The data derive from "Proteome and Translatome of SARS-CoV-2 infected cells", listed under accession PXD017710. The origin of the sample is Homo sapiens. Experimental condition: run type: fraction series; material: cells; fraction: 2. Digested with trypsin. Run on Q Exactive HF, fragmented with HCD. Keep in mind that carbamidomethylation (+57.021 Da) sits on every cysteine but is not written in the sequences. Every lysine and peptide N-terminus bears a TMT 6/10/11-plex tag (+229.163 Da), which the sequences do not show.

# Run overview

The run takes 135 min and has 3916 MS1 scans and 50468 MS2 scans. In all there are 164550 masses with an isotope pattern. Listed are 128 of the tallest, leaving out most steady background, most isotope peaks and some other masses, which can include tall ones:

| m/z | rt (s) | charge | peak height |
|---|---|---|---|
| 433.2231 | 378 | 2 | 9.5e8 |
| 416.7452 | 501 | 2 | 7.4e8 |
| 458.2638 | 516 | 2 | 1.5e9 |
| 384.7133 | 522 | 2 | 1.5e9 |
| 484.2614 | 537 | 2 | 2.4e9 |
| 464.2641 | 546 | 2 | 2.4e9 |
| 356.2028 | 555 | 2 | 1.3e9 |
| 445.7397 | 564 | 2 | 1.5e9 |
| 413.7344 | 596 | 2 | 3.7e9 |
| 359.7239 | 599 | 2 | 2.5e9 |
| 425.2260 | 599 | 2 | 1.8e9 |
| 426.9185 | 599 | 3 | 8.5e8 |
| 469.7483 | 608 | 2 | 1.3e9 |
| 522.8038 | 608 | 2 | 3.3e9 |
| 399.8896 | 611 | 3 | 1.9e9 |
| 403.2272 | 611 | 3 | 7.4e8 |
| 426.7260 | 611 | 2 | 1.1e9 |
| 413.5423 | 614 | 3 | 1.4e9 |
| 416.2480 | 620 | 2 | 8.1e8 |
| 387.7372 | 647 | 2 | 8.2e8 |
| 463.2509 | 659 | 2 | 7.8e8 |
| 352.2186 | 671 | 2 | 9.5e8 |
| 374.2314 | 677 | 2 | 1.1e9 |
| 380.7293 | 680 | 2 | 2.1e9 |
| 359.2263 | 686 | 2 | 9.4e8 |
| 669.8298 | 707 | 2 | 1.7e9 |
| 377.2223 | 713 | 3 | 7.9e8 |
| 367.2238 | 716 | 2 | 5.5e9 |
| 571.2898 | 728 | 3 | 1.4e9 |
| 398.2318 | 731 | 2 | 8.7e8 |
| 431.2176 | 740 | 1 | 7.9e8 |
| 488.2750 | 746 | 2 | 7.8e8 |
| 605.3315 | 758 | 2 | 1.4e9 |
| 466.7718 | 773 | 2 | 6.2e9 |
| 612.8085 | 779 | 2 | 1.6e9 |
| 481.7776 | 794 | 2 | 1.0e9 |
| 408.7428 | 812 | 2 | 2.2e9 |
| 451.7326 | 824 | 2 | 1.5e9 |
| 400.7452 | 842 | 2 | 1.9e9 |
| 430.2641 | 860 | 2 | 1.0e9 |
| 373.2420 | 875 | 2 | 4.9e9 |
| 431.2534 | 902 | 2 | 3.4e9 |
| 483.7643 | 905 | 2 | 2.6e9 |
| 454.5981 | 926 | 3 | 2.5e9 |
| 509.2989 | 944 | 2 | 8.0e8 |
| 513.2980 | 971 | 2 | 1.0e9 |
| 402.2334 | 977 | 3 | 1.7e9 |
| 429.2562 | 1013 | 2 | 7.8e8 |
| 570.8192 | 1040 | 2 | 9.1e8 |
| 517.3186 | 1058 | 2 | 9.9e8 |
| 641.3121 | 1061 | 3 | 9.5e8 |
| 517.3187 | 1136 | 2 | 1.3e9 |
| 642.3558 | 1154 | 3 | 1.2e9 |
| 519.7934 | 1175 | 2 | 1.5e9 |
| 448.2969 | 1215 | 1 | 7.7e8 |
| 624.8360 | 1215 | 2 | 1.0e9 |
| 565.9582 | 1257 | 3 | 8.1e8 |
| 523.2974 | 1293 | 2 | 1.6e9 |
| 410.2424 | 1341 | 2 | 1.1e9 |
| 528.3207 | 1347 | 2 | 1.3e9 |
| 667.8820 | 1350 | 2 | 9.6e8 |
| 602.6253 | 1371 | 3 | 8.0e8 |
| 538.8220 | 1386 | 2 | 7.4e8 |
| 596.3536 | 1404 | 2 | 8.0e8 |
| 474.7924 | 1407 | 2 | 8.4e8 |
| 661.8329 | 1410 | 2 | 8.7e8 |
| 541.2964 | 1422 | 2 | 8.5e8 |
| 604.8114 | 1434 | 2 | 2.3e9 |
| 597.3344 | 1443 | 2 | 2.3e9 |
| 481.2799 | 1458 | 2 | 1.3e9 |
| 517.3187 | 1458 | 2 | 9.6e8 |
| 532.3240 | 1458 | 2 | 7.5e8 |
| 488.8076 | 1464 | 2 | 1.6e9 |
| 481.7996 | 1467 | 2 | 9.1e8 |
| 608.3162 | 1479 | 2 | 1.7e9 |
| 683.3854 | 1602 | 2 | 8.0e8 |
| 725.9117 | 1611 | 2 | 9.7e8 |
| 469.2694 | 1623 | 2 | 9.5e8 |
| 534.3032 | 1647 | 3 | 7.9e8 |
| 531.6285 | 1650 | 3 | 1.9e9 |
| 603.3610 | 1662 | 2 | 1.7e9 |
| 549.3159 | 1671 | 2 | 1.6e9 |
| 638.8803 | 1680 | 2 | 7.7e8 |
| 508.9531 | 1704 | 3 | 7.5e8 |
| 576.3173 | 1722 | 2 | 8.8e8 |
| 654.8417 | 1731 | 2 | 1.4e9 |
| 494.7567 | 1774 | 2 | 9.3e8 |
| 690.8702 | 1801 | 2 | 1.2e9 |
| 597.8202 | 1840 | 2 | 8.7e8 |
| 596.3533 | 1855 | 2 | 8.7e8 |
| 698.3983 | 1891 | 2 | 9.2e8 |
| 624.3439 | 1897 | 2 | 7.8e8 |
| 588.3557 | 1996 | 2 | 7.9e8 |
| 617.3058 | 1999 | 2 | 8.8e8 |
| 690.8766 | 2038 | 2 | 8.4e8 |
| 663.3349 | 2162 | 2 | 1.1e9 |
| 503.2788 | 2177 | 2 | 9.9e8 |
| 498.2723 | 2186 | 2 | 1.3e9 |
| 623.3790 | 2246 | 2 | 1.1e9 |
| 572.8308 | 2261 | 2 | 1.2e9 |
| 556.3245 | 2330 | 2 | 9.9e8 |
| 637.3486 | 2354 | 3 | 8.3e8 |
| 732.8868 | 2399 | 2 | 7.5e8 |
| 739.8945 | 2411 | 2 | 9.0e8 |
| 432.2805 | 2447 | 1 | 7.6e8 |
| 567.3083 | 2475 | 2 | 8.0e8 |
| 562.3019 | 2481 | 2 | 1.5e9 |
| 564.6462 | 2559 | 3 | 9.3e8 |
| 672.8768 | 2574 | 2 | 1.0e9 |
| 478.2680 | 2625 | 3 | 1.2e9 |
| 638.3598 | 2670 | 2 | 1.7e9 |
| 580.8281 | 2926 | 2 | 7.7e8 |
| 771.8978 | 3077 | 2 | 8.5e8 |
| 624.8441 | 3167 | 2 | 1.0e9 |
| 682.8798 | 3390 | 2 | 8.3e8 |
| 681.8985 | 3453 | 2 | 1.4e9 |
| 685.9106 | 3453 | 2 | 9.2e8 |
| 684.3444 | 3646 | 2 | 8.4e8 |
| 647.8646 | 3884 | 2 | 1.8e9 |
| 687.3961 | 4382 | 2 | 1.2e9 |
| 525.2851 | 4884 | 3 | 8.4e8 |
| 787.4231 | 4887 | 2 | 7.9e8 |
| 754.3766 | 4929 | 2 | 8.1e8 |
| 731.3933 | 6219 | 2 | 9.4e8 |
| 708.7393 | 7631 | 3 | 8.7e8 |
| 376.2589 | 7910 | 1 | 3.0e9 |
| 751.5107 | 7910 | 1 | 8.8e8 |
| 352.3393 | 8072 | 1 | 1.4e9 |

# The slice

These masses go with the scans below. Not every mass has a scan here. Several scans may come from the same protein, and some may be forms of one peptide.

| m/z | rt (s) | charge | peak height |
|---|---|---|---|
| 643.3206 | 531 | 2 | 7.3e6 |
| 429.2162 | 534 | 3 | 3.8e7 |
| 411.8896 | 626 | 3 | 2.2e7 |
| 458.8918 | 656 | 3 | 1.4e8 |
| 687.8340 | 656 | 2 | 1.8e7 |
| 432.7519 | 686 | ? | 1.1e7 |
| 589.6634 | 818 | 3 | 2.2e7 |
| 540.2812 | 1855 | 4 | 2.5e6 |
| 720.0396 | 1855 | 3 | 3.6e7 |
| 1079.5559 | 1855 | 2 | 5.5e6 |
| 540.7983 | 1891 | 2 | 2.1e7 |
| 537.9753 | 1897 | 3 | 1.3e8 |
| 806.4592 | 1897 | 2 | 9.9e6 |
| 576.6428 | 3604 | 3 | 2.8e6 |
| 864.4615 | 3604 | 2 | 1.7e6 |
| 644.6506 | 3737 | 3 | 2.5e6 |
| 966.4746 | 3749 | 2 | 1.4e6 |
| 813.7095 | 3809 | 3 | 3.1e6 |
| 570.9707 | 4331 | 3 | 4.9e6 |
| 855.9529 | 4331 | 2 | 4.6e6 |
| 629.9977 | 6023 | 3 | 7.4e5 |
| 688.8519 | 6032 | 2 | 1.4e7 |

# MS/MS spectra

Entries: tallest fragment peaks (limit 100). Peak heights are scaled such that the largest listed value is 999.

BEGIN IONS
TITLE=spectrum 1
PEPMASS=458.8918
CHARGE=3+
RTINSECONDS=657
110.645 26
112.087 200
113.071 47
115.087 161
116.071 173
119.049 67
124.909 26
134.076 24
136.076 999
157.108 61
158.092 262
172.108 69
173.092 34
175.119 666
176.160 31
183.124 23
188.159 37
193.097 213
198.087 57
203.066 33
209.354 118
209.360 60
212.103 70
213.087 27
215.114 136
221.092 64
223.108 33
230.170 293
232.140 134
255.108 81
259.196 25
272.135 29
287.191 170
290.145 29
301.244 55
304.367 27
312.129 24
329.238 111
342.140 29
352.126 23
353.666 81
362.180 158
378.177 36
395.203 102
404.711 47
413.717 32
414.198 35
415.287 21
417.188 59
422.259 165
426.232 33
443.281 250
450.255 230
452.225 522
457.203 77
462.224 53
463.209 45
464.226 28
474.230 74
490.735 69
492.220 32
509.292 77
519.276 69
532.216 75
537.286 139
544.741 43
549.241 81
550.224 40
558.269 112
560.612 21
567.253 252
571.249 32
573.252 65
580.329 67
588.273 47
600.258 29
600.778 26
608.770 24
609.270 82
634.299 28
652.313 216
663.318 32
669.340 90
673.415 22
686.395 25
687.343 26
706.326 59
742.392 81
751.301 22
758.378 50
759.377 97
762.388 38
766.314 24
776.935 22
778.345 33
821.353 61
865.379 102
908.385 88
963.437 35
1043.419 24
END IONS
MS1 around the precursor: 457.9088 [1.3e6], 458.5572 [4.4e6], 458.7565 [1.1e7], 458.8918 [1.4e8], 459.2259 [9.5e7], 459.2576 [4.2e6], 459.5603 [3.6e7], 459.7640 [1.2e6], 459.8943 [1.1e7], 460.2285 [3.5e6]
Suggested sequence: GYSDRDGYGR
Assignment confidence: 0.99
Other candidates: -
Protein: RNA-binding motif protein, X chromosome (RBMX, P38159)
Ion assignments: y1 175.119 | y2 232.140 | y3 395.203 | y4 452.225 | y5 567.253 | y6^2+ 362.180 | y8^2+ 463.209 | y9^2+ 544.741 | b1 287.191 | b2 450.255 | b3 537.286 | b4 652.313 | b5^2+ 404.711 | b6^2+ 462.224 | b7^2+ 490.735 | b9^2+ 600.778 | y1-H2O 157.108 | y1-NH3 158.092 | y2-NH3 215.114 | y3-NH3 378.177 | y5-H2O 549.241 | y5-NH3 550.224 | y6-NH3 706.326 | y6-NH3^2+ 353.666 | y7-NH3 821.353 | y8-NH3 908.385 | b3-H2O 519.276 | b4-H2O 634.299 | b7-NH3 963.437 | a1 259.196 | a2 422.259 | a3 509.292 | int. GY-CO 193.097 | int. SD 203.066 | int. GY 221.092 | int. DR 272.135 | int. RDGY 492.220 | imm(R-NH3) 112.087 | imm(Y) 136.076 | intact tag 230.170

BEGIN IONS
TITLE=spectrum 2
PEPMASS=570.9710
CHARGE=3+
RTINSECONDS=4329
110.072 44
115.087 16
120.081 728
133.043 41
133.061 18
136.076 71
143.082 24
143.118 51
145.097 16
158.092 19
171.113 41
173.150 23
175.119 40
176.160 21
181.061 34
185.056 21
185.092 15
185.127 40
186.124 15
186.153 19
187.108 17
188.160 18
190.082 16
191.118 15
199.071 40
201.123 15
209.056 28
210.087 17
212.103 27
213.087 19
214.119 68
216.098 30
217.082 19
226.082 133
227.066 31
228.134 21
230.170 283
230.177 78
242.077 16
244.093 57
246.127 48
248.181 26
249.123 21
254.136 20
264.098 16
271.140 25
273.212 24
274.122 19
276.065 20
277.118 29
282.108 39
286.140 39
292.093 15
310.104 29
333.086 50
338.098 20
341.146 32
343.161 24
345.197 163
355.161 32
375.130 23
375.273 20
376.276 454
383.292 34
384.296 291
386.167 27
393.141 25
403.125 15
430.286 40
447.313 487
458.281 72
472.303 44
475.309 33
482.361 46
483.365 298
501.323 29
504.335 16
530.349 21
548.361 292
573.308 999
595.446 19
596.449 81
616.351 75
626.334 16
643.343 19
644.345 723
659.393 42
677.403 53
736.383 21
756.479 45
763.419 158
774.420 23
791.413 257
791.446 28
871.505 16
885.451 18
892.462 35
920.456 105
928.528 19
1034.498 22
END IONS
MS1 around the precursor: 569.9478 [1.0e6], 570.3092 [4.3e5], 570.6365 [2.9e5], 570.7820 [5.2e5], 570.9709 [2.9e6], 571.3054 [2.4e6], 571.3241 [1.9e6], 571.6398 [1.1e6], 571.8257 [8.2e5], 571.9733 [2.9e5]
Suggested sequence: DLDAFENETAK
Assignment confidence: 0.99
Other candidates: -
Protein: Chromodomain-helicase-DNA-binding protein 1-like (CHD1L, Q86WJ1)
Ion assignments: y1 376.276 | y2 447.313 | y3 548.361 | y4 677.403 | y5 791.446 | b1 345.197 | b2 458.281 | b3 573.308 | b4 644.345 | b5 791.413 | b6 920.456 | b7 1034.498 | y3-H2O 530.349 | y4-H2O 659.393 | y5-NH3 774.420 | b4-H2O 626.334 | a2 430.286 | a4 616.351 | a5 763.419 | a6 892.462 | int. EN-CO 216.098 | int. EN-H2O 226.082 | int. EN 244.093 | int. FE-CO 249.123 | int. FE 277.118 | imm(F) 120.081 | intact tag 230.170

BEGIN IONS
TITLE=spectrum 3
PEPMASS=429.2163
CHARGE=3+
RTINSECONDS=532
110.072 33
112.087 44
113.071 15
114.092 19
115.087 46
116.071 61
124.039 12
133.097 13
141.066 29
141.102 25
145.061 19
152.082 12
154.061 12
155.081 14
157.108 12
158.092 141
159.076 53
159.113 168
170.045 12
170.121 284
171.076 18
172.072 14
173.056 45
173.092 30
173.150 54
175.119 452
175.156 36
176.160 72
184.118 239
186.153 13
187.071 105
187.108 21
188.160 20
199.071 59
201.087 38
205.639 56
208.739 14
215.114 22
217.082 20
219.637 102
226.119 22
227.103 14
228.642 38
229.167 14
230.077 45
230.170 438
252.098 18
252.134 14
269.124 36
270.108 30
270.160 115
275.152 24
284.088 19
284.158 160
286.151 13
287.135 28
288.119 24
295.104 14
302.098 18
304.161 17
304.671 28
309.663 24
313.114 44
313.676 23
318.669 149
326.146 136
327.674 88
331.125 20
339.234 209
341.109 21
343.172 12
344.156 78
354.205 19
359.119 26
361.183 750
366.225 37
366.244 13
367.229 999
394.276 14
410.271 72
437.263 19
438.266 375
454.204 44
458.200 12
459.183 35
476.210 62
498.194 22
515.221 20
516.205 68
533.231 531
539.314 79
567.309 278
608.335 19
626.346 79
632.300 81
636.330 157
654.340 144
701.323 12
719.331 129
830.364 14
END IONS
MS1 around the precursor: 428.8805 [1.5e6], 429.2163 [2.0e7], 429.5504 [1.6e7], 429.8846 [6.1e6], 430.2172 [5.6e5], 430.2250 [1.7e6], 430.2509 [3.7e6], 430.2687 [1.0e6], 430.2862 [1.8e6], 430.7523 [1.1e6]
Suggested sequence: HAESVGDGER
Assignment confidence: 0.99
Other candidates: -
Protein: Alpha-2-macroglobulin receptor-associated protein (LRPAP1, P30533)
Ion assignments: y1 175.119 | y2 304.161 | y3 361.183 | y4 476.210 | y5 533.231 | y6 632.300 | y7 719.331 | b1 367.229 | b1^2+ 184.118 | b2 438.266 | b2^2+ 219.637 | b3 567.309 | b3^2+ 284.158 | b4 654.340 | b4^2+ 327.674 | y1-H2O 157.108 | y1-NH3 158.092 | y2-H2O 286.151 | y2-NH3 287.135 | y3-H2O 343.172 | y3-NH3 344.156 | y4-H2O 458.200 | y4-NH3 459.183 | y5-H2O 515.221 | y5-NH3 516.205 | y7-H2O 701.323 | y8-H2O 830.364 | b3-H2O^2+ 275.152 | b4-H2O 636.330 | b4-H2O^2+ 318.669 | a1 339.234 | a2 410.271 | a3 539.314 | a4 626.346 | int. GD-CO 145.061 | int. GE-CO 159.076 | int. SV-CO 159.113 | int. GD 173.056 | int. AE-CO 173.092 | int. GE 187.071 | int. SV 187.108 | int. ES-H2O 199.071 | int. AE 201.087 | int. ES 217.082 | int. GDG 230.077 | int. AES-H2O 270.108 | int. DGE-H2O 284.088 | int. AES 288.119 | int. DGE 302.098 | int. GDGE 359.119 | imm(H) 110.072 | imm(R-NH3) 112.087 | intact tag 230.170

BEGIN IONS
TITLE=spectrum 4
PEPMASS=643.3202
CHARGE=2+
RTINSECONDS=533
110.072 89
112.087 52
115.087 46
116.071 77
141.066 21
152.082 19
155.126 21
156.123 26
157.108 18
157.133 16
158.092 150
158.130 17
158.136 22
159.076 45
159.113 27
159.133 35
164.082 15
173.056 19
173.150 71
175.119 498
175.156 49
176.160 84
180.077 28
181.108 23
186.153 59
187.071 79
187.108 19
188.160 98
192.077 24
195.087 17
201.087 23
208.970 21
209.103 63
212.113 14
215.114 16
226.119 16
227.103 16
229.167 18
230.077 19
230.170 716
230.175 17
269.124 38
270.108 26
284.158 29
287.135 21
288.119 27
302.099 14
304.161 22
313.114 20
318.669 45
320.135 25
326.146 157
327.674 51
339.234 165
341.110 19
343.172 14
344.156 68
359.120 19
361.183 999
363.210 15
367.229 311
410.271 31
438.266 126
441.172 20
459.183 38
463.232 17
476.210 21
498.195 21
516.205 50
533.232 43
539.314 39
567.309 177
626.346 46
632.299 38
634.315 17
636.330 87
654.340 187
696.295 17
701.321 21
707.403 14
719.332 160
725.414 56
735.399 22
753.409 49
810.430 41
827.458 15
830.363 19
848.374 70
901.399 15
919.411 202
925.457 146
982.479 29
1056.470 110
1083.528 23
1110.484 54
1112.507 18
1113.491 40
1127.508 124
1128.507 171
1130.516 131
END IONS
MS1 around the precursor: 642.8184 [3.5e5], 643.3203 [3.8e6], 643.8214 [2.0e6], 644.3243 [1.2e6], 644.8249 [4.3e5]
Same neutral mass as scan 3, in a different charge state and at about the same time. Recurring here: that scan's b4, y1, y2, y3, y4, y5, y6 and y7.
Suggested sequence: HAESVGDGER
Assignment confidence: 0.99
Other candidates: -
Protein: Alpha-2-macroglobulin receptor-associated protein (LRPAP1, P30533)
Ion assignments: y1 175.119 | y2 304.161 | y3 361.183 | y4 476.210 | y5 533.232 | y6 632.299 | y7 719.332 | y8 848.374 | y9 919.411 | b1 367.229 | b2 438.266 | b3 567.309 | b4 654.340 | b5 753.409 | b6 810.430 | b7 925.457 | b7^2+ 463.232 | b8 982.479 | y1-H2O 157.108 | y1-NH3 158.092 | y2-NH3 287.135 | y3-H2O 343.172 | y3-NH3 344.156 | y4-NH3 459.183 | y5-NH3 516.205 | y7-H2O 701.321 | y8-H2O 830.363 | y9-H2O 901.399 | b4-H2O 636.330 | b5-H2O 735.399 | a1 339.234 | a2 410.271 | a3 539.314 | a4 626.346 | a5 725.414 | prec-H2O^2+ 634.315 | int. GE-CO 159.076 | int. SV-CO 159.113 | int. GD 173.056 | int. GE 187.071 | int. SV 187.108 | int. AE 201.087 | int. GDG 230.077 | int. AES-H2O 270.108 | int. AES 288.119 | int. DGE 302.099 | int. GDGE 359.120 | imm(H) 110.072 | imm(R-NH3) 112.087 | intact tag 230.170

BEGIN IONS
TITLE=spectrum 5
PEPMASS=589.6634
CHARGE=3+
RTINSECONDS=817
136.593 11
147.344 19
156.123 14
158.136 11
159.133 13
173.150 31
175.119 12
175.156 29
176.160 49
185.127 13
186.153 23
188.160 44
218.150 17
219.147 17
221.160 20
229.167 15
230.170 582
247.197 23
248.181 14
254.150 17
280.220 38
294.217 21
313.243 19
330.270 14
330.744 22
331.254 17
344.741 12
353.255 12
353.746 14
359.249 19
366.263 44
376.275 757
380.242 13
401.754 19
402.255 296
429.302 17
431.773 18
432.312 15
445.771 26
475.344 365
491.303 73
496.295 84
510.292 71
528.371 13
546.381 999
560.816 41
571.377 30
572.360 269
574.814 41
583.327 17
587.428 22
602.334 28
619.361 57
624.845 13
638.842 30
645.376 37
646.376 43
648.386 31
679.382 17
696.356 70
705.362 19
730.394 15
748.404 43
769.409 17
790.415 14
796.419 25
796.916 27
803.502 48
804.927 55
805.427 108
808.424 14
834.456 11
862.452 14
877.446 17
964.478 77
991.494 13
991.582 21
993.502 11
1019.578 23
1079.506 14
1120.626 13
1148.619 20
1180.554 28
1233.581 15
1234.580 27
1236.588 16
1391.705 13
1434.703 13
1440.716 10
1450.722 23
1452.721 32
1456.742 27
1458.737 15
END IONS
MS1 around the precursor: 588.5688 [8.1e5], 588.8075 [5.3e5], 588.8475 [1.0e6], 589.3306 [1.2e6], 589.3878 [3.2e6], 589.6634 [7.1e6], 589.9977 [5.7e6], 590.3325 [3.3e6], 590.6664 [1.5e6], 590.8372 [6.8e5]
Suggested sequence: KTDSEEQDK
Assignment confidence: 0.99
Other candidates: -
Protein: DNA polymerase epsilon subunit 3 (POLE3, Q9NRF9)
Ion assignments: y1 376.275 | y2 491.303 | y3 619.361 | y4 748.404 | y5 877.446 | y6 964.478 | y7 1079.506 | y8 1180.554 | b1 587.428 | b1^2+ 294.217 | b2^2+ 344.741 | b3 803.502 | b3^2+ 402.255 | b4^2+ 445.771 | b5 1019.578 | b5^2+ 510.292 | b6 1148.619 | b6^2+ 574.814 | b7^2+ 638.842 | b8 1391.705 | b8^2+ 696.356 | y1-NH3 359.249 | y3-NH3 602.334 | y4-H2O 730.394 | a5 991.582 | a6 1120.626 | intact tag 230.170

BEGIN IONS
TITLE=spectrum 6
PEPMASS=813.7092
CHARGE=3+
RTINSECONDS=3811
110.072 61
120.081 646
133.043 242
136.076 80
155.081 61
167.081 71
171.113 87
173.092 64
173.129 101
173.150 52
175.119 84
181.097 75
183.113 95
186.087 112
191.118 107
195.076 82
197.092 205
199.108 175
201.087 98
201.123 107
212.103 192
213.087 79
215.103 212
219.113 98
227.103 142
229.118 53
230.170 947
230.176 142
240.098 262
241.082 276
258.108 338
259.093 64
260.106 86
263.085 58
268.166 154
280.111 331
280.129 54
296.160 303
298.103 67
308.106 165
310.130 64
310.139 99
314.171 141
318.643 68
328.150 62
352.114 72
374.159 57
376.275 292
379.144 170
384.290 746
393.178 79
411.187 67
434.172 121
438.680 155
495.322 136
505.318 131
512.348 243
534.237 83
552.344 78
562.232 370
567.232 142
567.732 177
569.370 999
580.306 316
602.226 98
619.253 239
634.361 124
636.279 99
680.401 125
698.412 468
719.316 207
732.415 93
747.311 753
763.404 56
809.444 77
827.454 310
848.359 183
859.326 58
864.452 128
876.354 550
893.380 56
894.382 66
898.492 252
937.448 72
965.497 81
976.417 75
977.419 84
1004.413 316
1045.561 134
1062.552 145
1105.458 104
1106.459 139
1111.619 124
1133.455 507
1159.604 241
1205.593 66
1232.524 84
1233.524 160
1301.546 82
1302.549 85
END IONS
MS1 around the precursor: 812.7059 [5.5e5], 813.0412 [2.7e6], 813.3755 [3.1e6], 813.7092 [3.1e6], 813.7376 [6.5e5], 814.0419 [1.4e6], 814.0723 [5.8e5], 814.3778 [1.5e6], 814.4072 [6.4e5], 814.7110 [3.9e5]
Suggested sequence: unidentified

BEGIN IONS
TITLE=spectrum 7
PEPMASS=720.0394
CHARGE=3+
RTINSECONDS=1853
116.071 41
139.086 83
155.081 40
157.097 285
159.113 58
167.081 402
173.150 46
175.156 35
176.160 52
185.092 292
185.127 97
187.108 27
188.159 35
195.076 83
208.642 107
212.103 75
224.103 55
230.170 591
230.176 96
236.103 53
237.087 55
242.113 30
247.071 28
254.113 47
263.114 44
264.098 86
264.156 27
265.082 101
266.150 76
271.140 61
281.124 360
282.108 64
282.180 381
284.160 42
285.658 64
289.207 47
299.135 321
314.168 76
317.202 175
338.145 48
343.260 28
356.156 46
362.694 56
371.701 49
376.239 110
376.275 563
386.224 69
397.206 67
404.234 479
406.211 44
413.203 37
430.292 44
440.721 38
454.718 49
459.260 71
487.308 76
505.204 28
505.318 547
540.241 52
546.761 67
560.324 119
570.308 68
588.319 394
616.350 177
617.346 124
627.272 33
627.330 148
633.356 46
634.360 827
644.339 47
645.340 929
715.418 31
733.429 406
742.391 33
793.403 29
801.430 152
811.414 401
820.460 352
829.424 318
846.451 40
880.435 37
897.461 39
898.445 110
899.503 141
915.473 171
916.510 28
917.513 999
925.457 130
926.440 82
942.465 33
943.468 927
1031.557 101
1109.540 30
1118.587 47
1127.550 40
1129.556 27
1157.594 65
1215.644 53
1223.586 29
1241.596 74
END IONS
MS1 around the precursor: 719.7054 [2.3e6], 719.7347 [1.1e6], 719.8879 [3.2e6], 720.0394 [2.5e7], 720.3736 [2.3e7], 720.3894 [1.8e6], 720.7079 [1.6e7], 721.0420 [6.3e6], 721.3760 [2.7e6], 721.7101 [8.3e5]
Suggested sequence: SSPSGPSNPSNPSVEEK
Assignment confidence: 0.99
Other candidates: -
Protein: BRI3-binding protein (BRI3BP, Q8WY22)
Ion assignments: y1 376.275 | y2 505.318 | y3 634.360 | y4 733.429 | y5 820.460 | y6 917.513 | y6^2+ 459.260 | y7 1031.557 | y8 1118.587 | y9 1215.644 | b1 317.202 | b2 404.234 | b4 588.319 | b5 645.340 | b6 742.391 | b7 829.424 | b8 943.468 | b10 1127.550 | b11 1241.596 | y2-H2O 487.308 | y3-H2O 616.350 | y4-H2O 715.418 | y6-H2O 899.503 | b2-H2O 386.224 | b4-H2O 570.308 | b5-H2O 627.330 | b7-H2O 811.414 | b8-H2O 925.457 | b8-NH3 926.440 | b10-H2O 1109.540 | b11-H2O 1223.586 | a1 289.207 | a2 376.239 | a4 560.324 | a5 617.346 | a7 801.430 | a8 915.473 | int. GP 155.081 | int. SP-CO 157.097 | int. SV-CO 159.113 | int. SP-H2O 167.081 | int. SP 185.092 | int. SV 187.108 | int. NP 212.103 | int. PSG-H2O 224.103 | int. PSG 242.113 | int. PSV-H2O 266.150 | int. PSN-H2O 281.124 | int. PSV 284.160 | int. PSN 299.135 | int. GPSN 356.156 | int. PSVE 413.203 | int. PSGPSN 540.241 | intact tag 230.170

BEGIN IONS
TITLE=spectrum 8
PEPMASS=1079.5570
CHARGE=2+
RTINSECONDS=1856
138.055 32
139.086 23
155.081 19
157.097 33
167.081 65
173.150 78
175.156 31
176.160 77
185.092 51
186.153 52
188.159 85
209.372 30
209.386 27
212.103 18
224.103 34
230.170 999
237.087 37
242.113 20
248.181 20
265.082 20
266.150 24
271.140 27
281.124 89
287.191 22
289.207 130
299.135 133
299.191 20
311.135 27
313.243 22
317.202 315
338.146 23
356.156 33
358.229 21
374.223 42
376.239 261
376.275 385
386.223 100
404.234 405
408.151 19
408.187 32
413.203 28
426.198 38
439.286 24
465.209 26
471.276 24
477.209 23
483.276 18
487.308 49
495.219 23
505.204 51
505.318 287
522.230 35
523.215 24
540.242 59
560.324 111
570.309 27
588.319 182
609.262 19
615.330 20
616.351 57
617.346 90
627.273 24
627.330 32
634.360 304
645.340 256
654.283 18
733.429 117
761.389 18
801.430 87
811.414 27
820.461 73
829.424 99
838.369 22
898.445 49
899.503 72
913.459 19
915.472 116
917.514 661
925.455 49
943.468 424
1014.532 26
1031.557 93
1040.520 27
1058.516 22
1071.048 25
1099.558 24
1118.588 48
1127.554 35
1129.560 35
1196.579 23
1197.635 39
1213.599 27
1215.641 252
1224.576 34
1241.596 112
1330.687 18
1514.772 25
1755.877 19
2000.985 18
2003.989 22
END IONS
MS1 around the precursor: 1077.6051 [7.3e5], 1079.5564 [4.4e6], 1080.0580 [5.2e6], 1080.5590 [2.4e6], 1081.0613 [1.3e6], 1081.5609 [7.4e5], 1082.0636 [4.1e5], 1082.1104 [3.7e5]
Same neutral mass as scan 7, at another charge and at about the same time. The peaks in common include that scan's y2, y3, y4, y5, y6, y7, y8 and y9.
Suggested sequence: SSPSGPSNPSNPSVEEK
Assignment confidence: 0.99
Other candidates: -
Protein: BRI3-binding protein (BRI3BP, Q8WY22)
Ion assignments: y1 376.275 | y2 505.318 | y3 634.360 | y4 733.429 | y5 820.461 | y6 917.514 | y7 1031.557 | y8 1118.588 | y9 1215.641 | b1 317.202 | b2 404.234 | b4 588.319 | b5 645.340 | b7 829.424 | b8 943.468 | b9 1040.520 | b10 1127.554 | b11 1241.596 | y2-H2O 487.308 | y3-H2O 616.351 | y6-H2O 899.503 | y7-NH3 1014.532 | y9-H2O 1197.635 | b2-H2O 386.223 | b3-H2O 483.276 | b4-H2O 570.309 | b5-H2O 627.330 | b7-H2O 811.414 | b8-H2O 925.455 | b11-NH3 1224.576 | a1 289.207 | a2 376.239 | a4 560.324 | a5 617.346 | a7 801.430 | a8 915.472 | a10 1099.558 | a11 1213.599 | prec-NH3^2+ 1071.048 | int. GP 155.081 | int. SP-CO 157.097 | int. SP-H2O 167.081 | int. SP 185.092 | int. NP 212.103 | int. PSG-H2O 224.103 | int. PSG 242.113 | int. PSN-H2O 281.124 | int. PSN 299.135 | int. GPSN 356.156 | int. PSVE 413.203 | int. PSGPS 426.198 | int. PSGPSN 540.242 | intact tag 230.170

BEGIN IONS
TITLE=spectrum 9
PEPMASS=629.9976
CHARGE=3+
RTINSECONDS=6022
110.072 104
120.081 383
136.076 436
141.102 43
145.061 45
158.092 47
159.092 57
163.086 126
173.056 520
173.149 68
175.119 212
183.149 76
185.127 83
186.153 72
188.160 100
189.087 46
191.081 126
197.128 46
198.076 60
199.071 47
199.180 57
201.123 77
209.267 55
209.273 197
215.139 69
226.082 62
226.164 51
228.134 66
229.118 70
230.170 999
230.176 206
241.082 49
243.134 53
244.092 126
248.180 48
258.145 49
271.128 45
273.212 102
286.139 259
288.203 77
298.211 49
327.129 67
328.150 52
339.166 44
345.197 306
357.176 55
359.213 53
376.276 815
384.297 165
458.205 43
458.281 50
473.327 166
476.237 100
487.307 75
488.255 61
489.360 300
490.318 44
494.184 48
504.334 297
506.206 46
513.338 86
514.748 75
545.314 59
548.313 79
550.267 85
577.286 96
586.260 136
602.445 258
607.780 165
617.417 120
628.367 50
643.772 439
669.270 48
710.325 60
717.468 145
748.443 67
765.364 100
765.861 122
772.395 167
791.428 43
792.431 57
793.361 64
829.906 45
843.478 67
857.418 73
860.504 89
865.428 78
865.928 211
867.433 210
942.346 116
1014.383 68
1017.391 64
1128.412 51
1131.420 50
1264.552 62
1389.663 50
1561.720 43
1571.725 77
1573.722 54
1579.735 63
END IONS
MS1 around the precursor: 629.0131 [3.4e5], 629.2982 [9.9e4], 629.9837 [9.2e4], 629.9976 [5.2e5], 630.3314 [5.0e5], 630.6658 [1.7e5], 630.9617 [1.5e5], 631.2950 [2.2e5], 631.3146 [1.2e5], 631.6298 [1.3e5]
Suggested sequence: DMTSEQLDDILK with a sodium ion in place of a proton (+21.982 Da) (unlocalised)
Assignment confidence: 0.90
Other candidates: -
Protein: Sodium/potassium-transporting ATPase subunit alpha-1 (ATP1A1, P05023)
Ion assignments: y1 376.276 | y2 489.360 | y3 602.445 | y4 717.468 | y7^2+ 548.313 | y11^2+ 772.395 | b1 345.197 | b2 476.237 | b3 577.286 | b5 793.361 | a5 765.364 | intact tag 230.170

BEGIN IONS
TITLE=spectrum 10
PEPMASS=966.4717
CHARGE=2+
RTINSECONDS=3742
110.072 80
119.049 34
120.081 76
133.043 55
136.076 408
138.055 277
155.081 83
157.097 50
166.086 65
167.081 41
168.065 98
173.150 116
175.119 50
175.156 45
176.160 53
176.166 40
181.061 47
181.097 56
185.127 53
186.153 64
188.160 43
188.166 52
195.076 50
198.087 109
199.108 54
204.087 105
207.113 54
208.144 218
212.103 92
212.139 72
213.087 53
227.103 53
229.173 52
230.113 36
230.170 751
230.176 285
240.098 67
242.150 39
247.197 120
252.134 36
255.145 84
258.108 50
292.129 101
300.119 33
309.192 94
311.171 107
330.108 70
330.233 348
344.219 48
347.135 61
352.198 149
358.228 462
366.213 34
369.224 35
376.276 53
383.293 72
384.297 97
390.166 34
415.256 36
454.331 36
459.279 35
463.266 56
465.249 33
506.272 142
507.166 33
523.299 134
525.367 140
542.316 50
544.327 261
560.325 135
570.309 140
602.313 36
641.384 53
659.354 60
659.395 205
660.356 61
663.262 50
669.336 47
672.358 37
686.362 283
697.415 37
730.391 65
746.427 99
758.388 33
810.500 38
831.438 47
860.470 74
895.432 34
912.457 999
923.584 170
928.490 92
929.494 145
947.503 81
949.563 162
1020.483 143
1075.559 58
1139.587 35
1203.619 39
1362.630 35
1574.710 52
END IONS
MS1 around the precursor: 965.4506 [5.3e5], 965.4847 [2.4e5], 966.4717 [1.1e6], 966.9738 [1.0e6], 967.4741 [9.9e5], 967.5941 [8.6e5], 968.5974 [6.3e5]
Suggested sequence: QPDSTFDPEYPGPPR
Assignment confidence: 0.99
Other candidates: -
Protein: 1-phosphatidylinositol 4,5-bisphosphate phosphodiesterase delta-3 (PLCD3, Q8N3E9)
Ion assignments: y1 175.119 | y3 369.224 | y5 523.299 | y6 686.362 | y8 912.457 | y12 1362.630 | y14 1574.710 | b1 358.228 | b3 570.309 | b5 758.388 | b7 1020.483 | y2-NH3 255.145 | y3-NH3 352.198 | y5-NH3 506.272 | y6-NH3 669.336 | y8-NH3 895.432 | a1 330.233 | a3 542.316 | a5 730.391 | int. PGP 252.134 | int. PDS 300.119 | int. PEY 390.166 | int. PDSTFD 663.262 | imm(F) 120.081 | imm(Y) 136.076 | intact tag 230.170

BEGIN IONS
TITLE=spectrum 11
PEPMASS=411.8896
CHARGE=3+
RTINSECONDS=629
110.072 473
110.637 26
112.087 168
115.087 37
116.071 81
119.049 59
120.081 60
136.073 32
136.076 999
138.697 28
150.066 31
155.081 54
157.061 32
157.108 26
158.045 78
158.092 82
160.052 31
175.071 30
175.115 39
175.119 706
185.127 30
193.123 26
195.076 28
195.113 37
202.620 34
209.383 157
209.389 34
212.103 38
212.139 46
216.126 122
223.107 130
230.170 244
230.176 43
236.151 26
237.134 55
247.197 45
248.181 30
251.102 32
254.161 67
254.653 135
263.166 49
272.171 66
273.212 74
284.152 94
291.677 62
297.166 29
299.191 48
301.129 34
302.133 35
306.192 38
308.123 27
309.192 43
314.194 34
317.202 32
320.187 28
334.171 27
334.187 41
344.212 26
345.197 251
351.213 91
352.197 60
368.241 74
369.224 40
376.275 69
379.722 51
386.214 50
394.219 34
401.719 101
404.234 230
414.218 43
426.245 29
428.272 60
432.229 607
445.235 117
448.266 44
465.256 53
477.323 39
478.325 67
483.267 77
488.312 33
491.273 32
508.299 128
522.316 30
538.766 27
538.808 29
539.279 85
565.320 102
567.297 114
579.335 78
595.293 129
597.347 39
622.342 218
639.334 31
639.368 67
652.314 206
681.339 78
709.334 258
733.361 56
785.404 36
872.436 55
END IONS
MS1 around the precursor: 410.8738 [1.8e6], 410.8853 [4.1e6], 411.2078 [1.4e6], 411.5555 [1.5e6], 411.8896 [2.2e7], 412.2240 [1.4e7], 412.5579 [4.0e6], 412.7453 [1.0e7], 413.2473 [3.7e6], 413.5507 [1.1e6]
Suggested sequence: DSYGGPPRR
Assignment confidence: 0.99
Other candidates: -
Protein: RNA-binding motif protein, X chromosome (RBMX, P38159) (or a close relative)
Ion assignments: y1 175.119 | y3 428.272 | y4^2+ 263.166 | y5^2+ 291.677 | y6 639.368 | y6^2+ 320.187 | y7^2+ 401.719 | y8^2+ 445.235 | b1 345.197 | b2 432.229 | b3 595.293 | b4 652.314 | b5 709.334 | y1-H2O 157.108 | y1-NH3 158.092 | y2-NH3 314.194 | y4-NH3 508.299 | y4-NH3^2+ 254.653 | y5-NH3 565.320 | y6-NH3 622.342 | y7-NH3 785.404 | y8-NH3 872.436 | b2-H2O 414.218 | a1 317.202 | a2 404.234 | a3 567.297 | a5 681.339 | int. GP 155.081 | int. PP 195.113 | int. GGP 212.103 | int. SY-CO 223.107 | int. SY 251.102 | int. PR 254.161 | int. SYG 308.123 | int. PPR 351.213 | imm(R-NH3) 112.087 | imm(Y) 136.076 | intact tag 230.170

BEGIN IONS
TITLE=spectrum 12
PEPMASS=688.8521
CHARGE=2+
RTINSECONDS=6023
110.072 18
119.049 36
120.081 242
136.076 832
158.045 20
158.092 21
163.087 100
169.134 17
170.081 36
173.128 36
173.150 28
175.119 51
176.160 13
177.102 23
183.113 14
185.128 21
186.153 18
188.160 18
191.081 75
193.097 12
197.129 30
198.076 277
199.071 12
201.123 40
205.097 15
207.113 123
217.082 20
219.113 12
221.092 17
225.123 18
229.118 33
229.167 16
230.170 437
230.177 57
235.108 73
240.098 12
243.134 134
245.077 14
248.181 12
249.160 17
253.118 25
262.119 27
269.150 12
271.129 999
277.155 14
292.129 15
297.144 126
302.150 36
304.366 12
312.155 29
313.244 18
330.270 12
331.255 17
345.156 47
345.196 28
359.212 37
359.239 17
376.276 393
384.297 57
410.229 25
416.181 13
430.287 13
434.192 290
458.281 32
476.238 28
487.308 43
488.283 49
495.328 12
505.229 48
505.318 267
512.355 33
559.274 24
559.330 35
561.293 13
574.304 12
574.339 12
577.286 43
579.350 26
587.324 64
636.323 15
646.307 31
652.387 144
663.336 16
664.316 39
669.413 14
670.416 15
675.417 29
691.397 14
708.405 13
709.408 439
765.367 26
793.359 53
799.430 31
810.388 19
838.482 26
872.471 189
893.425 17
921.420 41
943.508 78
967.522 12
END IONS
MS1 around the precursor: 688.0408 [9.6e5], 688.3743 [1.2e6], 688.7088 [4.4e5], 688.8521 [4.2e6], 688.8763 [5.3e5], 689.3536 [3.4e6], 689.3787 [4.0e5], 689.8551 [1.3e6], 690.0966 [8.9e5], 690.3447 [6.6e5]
Suggested sequence: no confident match

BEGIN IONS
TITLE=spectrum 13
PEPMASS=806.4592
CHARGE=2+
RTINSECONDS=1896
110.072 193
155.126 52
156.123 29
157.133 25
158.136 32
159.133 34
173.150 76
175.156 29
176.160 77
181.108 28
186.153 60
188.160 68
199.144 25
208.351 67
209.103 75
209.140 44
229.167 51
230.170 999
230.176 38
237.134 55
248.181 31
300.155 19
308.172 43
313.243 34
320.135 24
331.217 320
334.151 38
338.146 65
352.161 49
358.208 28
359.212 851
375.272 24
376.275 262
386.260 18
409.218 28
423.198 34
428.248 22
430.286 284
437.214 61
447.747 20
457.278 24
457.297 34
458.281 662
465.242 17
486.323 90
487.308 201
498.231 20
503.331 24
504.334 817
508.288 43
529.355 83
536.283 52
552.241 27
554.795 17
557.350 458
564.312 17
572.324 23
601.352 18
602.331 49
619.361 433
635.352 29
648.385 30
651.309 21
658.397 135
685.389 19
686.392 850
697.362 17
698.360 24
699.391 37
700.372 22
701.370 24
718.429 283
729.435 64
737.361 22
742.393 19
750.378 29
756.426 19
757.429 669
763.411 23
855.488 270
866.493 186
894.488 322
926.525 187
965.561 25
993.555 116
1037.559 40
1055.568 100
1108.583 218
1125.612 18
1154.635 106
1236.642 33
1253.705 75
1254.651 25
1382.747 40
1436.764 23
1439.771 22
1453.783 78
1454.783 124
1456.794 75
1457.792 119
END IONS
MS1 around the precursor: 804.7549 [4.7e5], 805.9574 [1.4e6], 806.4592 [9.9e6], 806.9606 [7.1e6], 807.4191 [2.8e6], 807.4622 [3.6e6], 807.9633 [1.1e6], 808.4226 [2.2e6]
Suggested sequence: EVVEAHVDQK
Assignment confidence: 0.99
Other candidates: -
Protein: Glutamine amidotransferase-like class 1 domain-containing protein 3, mitochondrial (GATD3, P0DPI2)
Ion assignments: y1 376.275 | y2 504.334 | y3 619.361 | y4 718.429 | y5 855.488 | y5^2+ 428.248 | y6 926.525 | y7 1055.568 | y8 1154.635 | y9 1253.705 | b1 359.212 | b2 458.281 | b3 557.350 | b4 686.392 | b5 757.429 | b6 894.488 | b6^2+ 447.747 | b7 993.555 | b8 1108.583 | b8^2+ 554.795 | b9 1236.642 | y2-H2O 486.323 | y2-NH3 487.308 | y3-H2O 601.352 | y3-NH3 602.331 | y7-H2O 1037.559 | a1 331.217 | a2 430.286 | a3 529.355 | a4 658.397 | a5 729.435 | a6 866.493 | a7 965.561 | int. AH-CO 181.108 | int. VV 199.144 | int. AH 209.103 | int. HV-CO 209.140 | int. HV 237.134 | int. VEA 300.155 | int. AHV 308.172 | int. EAH-H2O 320.135 | int. EAH 338.146 | int. HVD 352.161 | int. AHVD 423.198 | int. VEAH 437.214 | imm(H) 110.072 | intact tag 230.170

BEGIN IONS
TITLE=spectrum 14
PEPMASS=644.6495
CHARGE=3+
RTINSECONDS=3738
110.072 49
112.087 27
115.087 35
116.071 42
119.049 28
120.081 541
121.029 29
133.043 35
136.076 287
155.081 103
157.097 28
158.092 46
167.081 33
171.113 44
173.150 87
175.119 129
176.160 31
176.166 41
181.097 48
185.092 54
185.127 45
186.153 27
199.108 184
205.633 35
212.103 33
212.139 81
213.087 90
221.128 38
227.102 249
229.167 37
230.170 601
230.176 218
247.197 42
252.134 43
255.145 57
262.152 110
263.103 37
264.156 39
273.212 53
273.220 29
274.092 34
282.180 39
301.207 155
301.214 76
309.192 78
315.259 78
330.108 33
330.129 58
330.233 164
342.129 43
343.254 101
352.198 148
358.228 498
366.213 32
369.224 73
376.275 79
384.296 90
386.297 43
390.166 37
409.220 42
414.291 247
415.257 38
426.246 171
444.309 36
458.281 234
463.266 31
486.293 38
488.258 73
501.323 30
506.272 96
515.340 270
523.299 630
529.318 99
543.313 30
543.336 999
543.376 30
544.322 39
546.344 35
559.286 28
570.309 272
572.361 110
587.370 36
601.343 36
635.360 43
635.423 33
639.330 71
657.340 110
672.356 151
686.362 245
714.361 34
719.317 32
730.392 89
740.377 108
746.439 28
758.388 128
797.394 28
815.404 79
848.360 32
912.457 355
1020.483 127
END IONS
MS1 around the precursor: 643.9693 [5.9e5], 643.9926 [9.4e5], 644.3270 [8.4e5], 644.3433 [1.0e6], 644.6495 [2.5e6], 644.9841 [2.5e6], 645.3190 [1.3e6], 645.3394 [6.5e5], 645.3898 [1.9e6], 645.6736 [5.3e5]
Same neutral mass as scan 10, at another charge and at about the same time. The peaks in common include scan 10's b3, b5, b7, y1, y3, y5, y6 and y8.
Suggested sequence: QPDSTFDPEYPGPPR
Assignment confidence: 0.99
Other candidates: -
Protein: 1-phosphatidylinositol 4,5-bisphosphate phosphodiesterase delta-3 (PLCD3, Q8N3E9)
Ion assignments: y1 175.119 | y3 369.224 | y4 426.246 | y5 523.299 | y5^2+ 262.152 | y6 686.362 | y7 815.404 | y8 912.457 | b1 358.228 | b3 570.309 | b4 657.340 | b5 758.388 | b7 1020.483 | y1-NH3 158.092 | y2-NH3 255.145 | y3-NH3 352.198 | y4-NH3 409.220 | y5-NH3 506.272 | y7-H2O 797.394 | b4-H2O 639.330 | b5-H2O 740.377 | a1 330.233 | a5 730.392 | int. PG 155.081 | int. PD-CO 185.092 | int. PE-CO 199.108 | int. PD 213.087 | int. PE 227.102 | int. PGP 252.134 | int. FD 263.103 | int. DPE 342.129 | int. PEY 390.166 | imm(R-NH3) 112.087 | imm(F) 120.081 | imm(Y) 136.076 | intact tag 230.170

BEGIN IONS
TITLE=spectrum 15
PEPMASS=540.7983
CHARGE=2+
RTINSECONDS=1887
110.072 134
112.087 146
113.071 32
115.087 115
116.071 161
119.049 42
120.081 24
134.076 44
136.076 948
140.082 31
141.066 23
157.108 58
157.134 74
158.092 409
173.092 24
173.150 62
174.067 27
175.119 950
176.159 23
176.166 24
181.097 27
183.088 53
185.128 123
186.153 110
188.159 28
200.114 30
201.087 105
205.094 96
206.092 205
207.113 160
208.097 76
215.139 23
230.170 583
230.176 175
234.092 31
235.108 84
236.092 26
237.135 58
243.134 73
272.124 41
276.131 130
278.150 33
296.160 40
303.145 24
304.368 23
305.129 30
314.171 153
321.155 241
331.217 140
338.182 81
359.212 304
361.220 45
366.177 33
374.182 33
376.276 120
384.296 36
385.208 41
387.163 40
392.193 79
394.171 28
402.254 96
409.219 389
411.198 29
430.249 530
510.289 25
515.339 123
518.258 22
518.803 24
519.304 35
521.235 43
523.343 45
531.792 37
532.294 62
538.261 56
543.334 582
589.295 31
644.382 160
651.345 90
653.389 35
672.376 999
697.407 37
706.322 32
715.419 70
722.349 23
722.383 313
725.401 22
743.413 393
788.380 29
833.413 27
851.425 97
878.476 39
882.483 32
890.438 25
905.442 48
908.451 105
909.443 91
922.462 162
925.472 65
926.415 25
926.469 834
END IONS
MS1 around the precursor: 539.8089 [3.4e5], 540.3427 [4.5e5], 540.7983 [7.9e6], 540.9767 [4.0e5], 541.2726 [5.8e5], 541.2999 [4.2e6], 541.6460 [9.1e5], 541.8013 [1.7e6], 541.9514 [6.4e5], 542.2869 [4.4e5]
Suggested sequence: EALEAYR
Assignment confidence: 0.99
Other candidates: -
Protein: DNA polymerase epsilon subunit 3 (POLE3, Q9NRF9)
Ion assignments: y1 175.119 | y2 338.182 | y3 409.219 | y4 538.261 | y5 651.345 | y6 722.383 | b1 359.212 | b2 430.249 | b3 543.334 | b4 672.376 | b5 743.413 | y1-H2O 157.108 | y1-NH3 158.092 | y2-NH3 321.155 | y3-NH3 392.193 | y4-NH3 521.235 | b5-H2O 725.401 | a1 331.217 | a2 402.254 | a3 515.339 | a4 644.382 | a5 715.419 | prec-H2O^2+ 531.792 | int. AL-CO 157.134 | int. EA-CO 173.092 | int. AL 185.128 | int. EA 201.087 | int. AY-CO 207.113 | int. LE-CO 215.139 | int. AY 235.108 | int. LE 243.134 | int. ALE-H2O 296.160 | int. ALE 314.171 | int. ALEA 385.208 | imm(R-NH3) 112.087 | imm(Y) 136.076 | intact tag 230.170

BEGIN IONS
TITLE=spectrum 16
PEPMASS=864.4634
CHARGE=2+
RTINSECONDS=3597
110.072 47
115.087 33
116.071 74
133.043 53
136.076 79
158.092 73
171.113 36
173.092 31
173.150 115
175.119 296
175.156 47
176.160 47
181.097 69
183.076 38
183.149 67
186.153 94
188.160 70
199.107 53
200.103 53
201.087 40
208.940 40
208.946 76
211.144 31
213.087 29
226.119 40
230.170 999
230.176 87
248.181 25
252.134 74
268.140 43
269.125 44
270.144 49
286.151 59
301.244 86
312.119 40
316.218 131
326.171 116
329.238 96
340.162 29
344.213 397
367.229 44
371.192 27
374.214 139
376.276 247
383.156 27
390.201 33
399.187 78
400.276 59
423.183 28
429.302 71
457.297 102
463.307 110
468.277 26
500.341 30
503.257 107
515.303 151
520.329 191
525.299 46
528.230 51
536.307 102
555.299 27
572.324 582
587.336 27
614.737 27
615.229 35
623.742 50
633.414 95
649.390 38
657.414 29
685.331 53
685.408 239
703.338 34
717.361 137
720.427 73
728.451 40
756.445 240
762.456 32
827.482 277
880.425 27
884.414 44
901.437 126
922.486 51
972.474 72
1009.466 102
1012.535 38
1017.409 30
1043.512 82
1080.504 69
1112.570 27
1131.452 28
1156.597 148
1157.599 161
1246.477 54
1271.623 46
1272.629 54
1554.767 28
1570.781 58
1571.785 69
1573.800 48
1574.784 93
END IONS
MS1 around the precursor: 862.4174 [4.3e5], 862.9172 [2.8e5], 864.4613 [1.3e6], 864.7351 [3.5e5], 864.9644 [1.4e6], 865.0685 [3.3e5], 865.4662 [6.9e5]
Suggested sequence: NLDLAAPTAEEAQR
Assignment confidence: 0.99
Other candidates: -
Protein: 1-phosphatidylinositol 4,5-bisphosphate phosphodiesterase delta-3 (PLCD3, Q8N3E9)
Ion assignments: y1 175.119 | y3 374.214 | y4 503.257 | y6 703.338 | y8 901.437 | y9 972.474 | y10 1043.512 | y11 1156.597 | y12 1271.623 | b1 344.213 | b2 457.297 | b3 572.324 | b4 685.408 | b5 756.445 | b6 827.482 | y1-NH3 158.092 | y2-NH3 286.151 | y6-H2O 685.331 | y8-NH3 884.414 | b3-NH3 555.299 | a1 316.218 | a2 429.302 | a4 657.414 | a5 728.451 | int. APT-H2O 252.134 | int. APT 270.144 | int. DLAA 371.192 | int. PTAE 399.187 | int. PTAEE 528.230 | intact tag 230.170 | y11 13C 1157.599 | y12 13C 1272.629
Another precursor seems to contribute: HTGCCGDNDPIDVCEIGSK (3+), giving y1 376.276 | y2 463.307 | b2 468.277 | y3 520.329 | b3 525.299 | y4 633.414 | y5 762.456 | y6 922.486 | b7 1017.409 | b8 1131.452 | b9 1246.477

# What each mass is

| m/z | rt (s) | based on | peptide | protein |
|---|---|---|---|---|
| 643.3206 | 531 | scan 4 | HAESVGDGER | LRPAP1 |
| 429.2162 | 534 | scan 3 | HAESVGDGER | LRPAP1 |
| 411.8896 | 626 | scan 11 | DSYGGPPRR | RBMX (or a close relative) |
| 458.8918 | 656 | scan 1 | GYSDRDGYGR | RBMX |
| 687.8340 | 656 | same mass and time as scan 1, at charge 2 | GYSDRDGYGR | RBMX |
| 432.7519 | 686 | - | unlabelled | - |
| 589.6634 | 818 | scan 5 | KTDSEEQDK | POLE3 |
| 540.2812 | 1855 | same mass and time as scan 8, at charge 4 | SSPSGPSNPSNPSVEEK | BRI3BP |
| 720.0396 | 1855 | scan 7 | SSPSGPSNPSNPSVEEK | BRI3BP |
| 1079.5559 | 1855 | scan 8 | SSPSGPSNPSNPSVEEK | BRI3BP |
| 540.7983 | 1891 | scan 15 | EALEAYR | POLE3 |
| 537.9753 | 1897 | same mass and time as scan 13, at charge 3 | EVVEAHVDQK | GATD3 |
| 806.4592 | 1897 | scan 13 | EVVEAHVDQK | GATD3 |
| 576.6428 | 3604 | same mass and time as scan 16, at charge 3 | NLDLAAPTAEEAQR | PLCD3 |
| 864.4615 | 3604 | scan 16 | NLDLAAPTAEEAQR | PLCD3 |
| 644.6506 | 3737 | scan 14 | QPDSTFDPEYPGPPR | PLCD3 |
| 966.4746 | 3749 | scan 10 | QPDSTFDPEYPGPPR | PLCD3 |
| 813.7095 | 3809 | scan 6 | unlabelled | - |
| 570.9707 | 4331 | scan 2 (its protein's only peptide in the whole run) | DLDAFENETAK | CHD1L (rests on one peptide) |
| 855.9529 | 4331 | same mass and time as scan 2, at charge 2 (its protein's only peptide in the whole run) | DLDAFENETAK | CHD1L (rests on one peptide) |
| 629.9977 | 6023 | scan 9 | DMTSEQLDDILK, carrying a sodium ion in place of a proton (+21.982 Da) at an undetermined site | ATP1A1 |
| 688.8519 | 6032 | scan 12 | unlabelled | - |

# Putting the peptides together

- Scans 1 and 11: 2 peptides of RNA-binding motif protein, X chromosome (RBMX, P38159). These scans cover residues 188-196 and 259-268 of its 391 residues. 1 of the peptides could also come from a close relative.
- Scans 5 and 15: 2 peptides of DNA polymerase epsilon subunit 3 (POLE3, Q9NRF9). These scans cover residues 87-93 and 113-121 of its 147 residues.
- Scans 10, 14 and 16: 2 peptides of 1-phosphatidylinositol 4,5-bisphosphate phosphodiesterase delta-3 (PLCD3, Q8N3E9). These scans cover residues 149-162 and 645-659 of its 789 residues.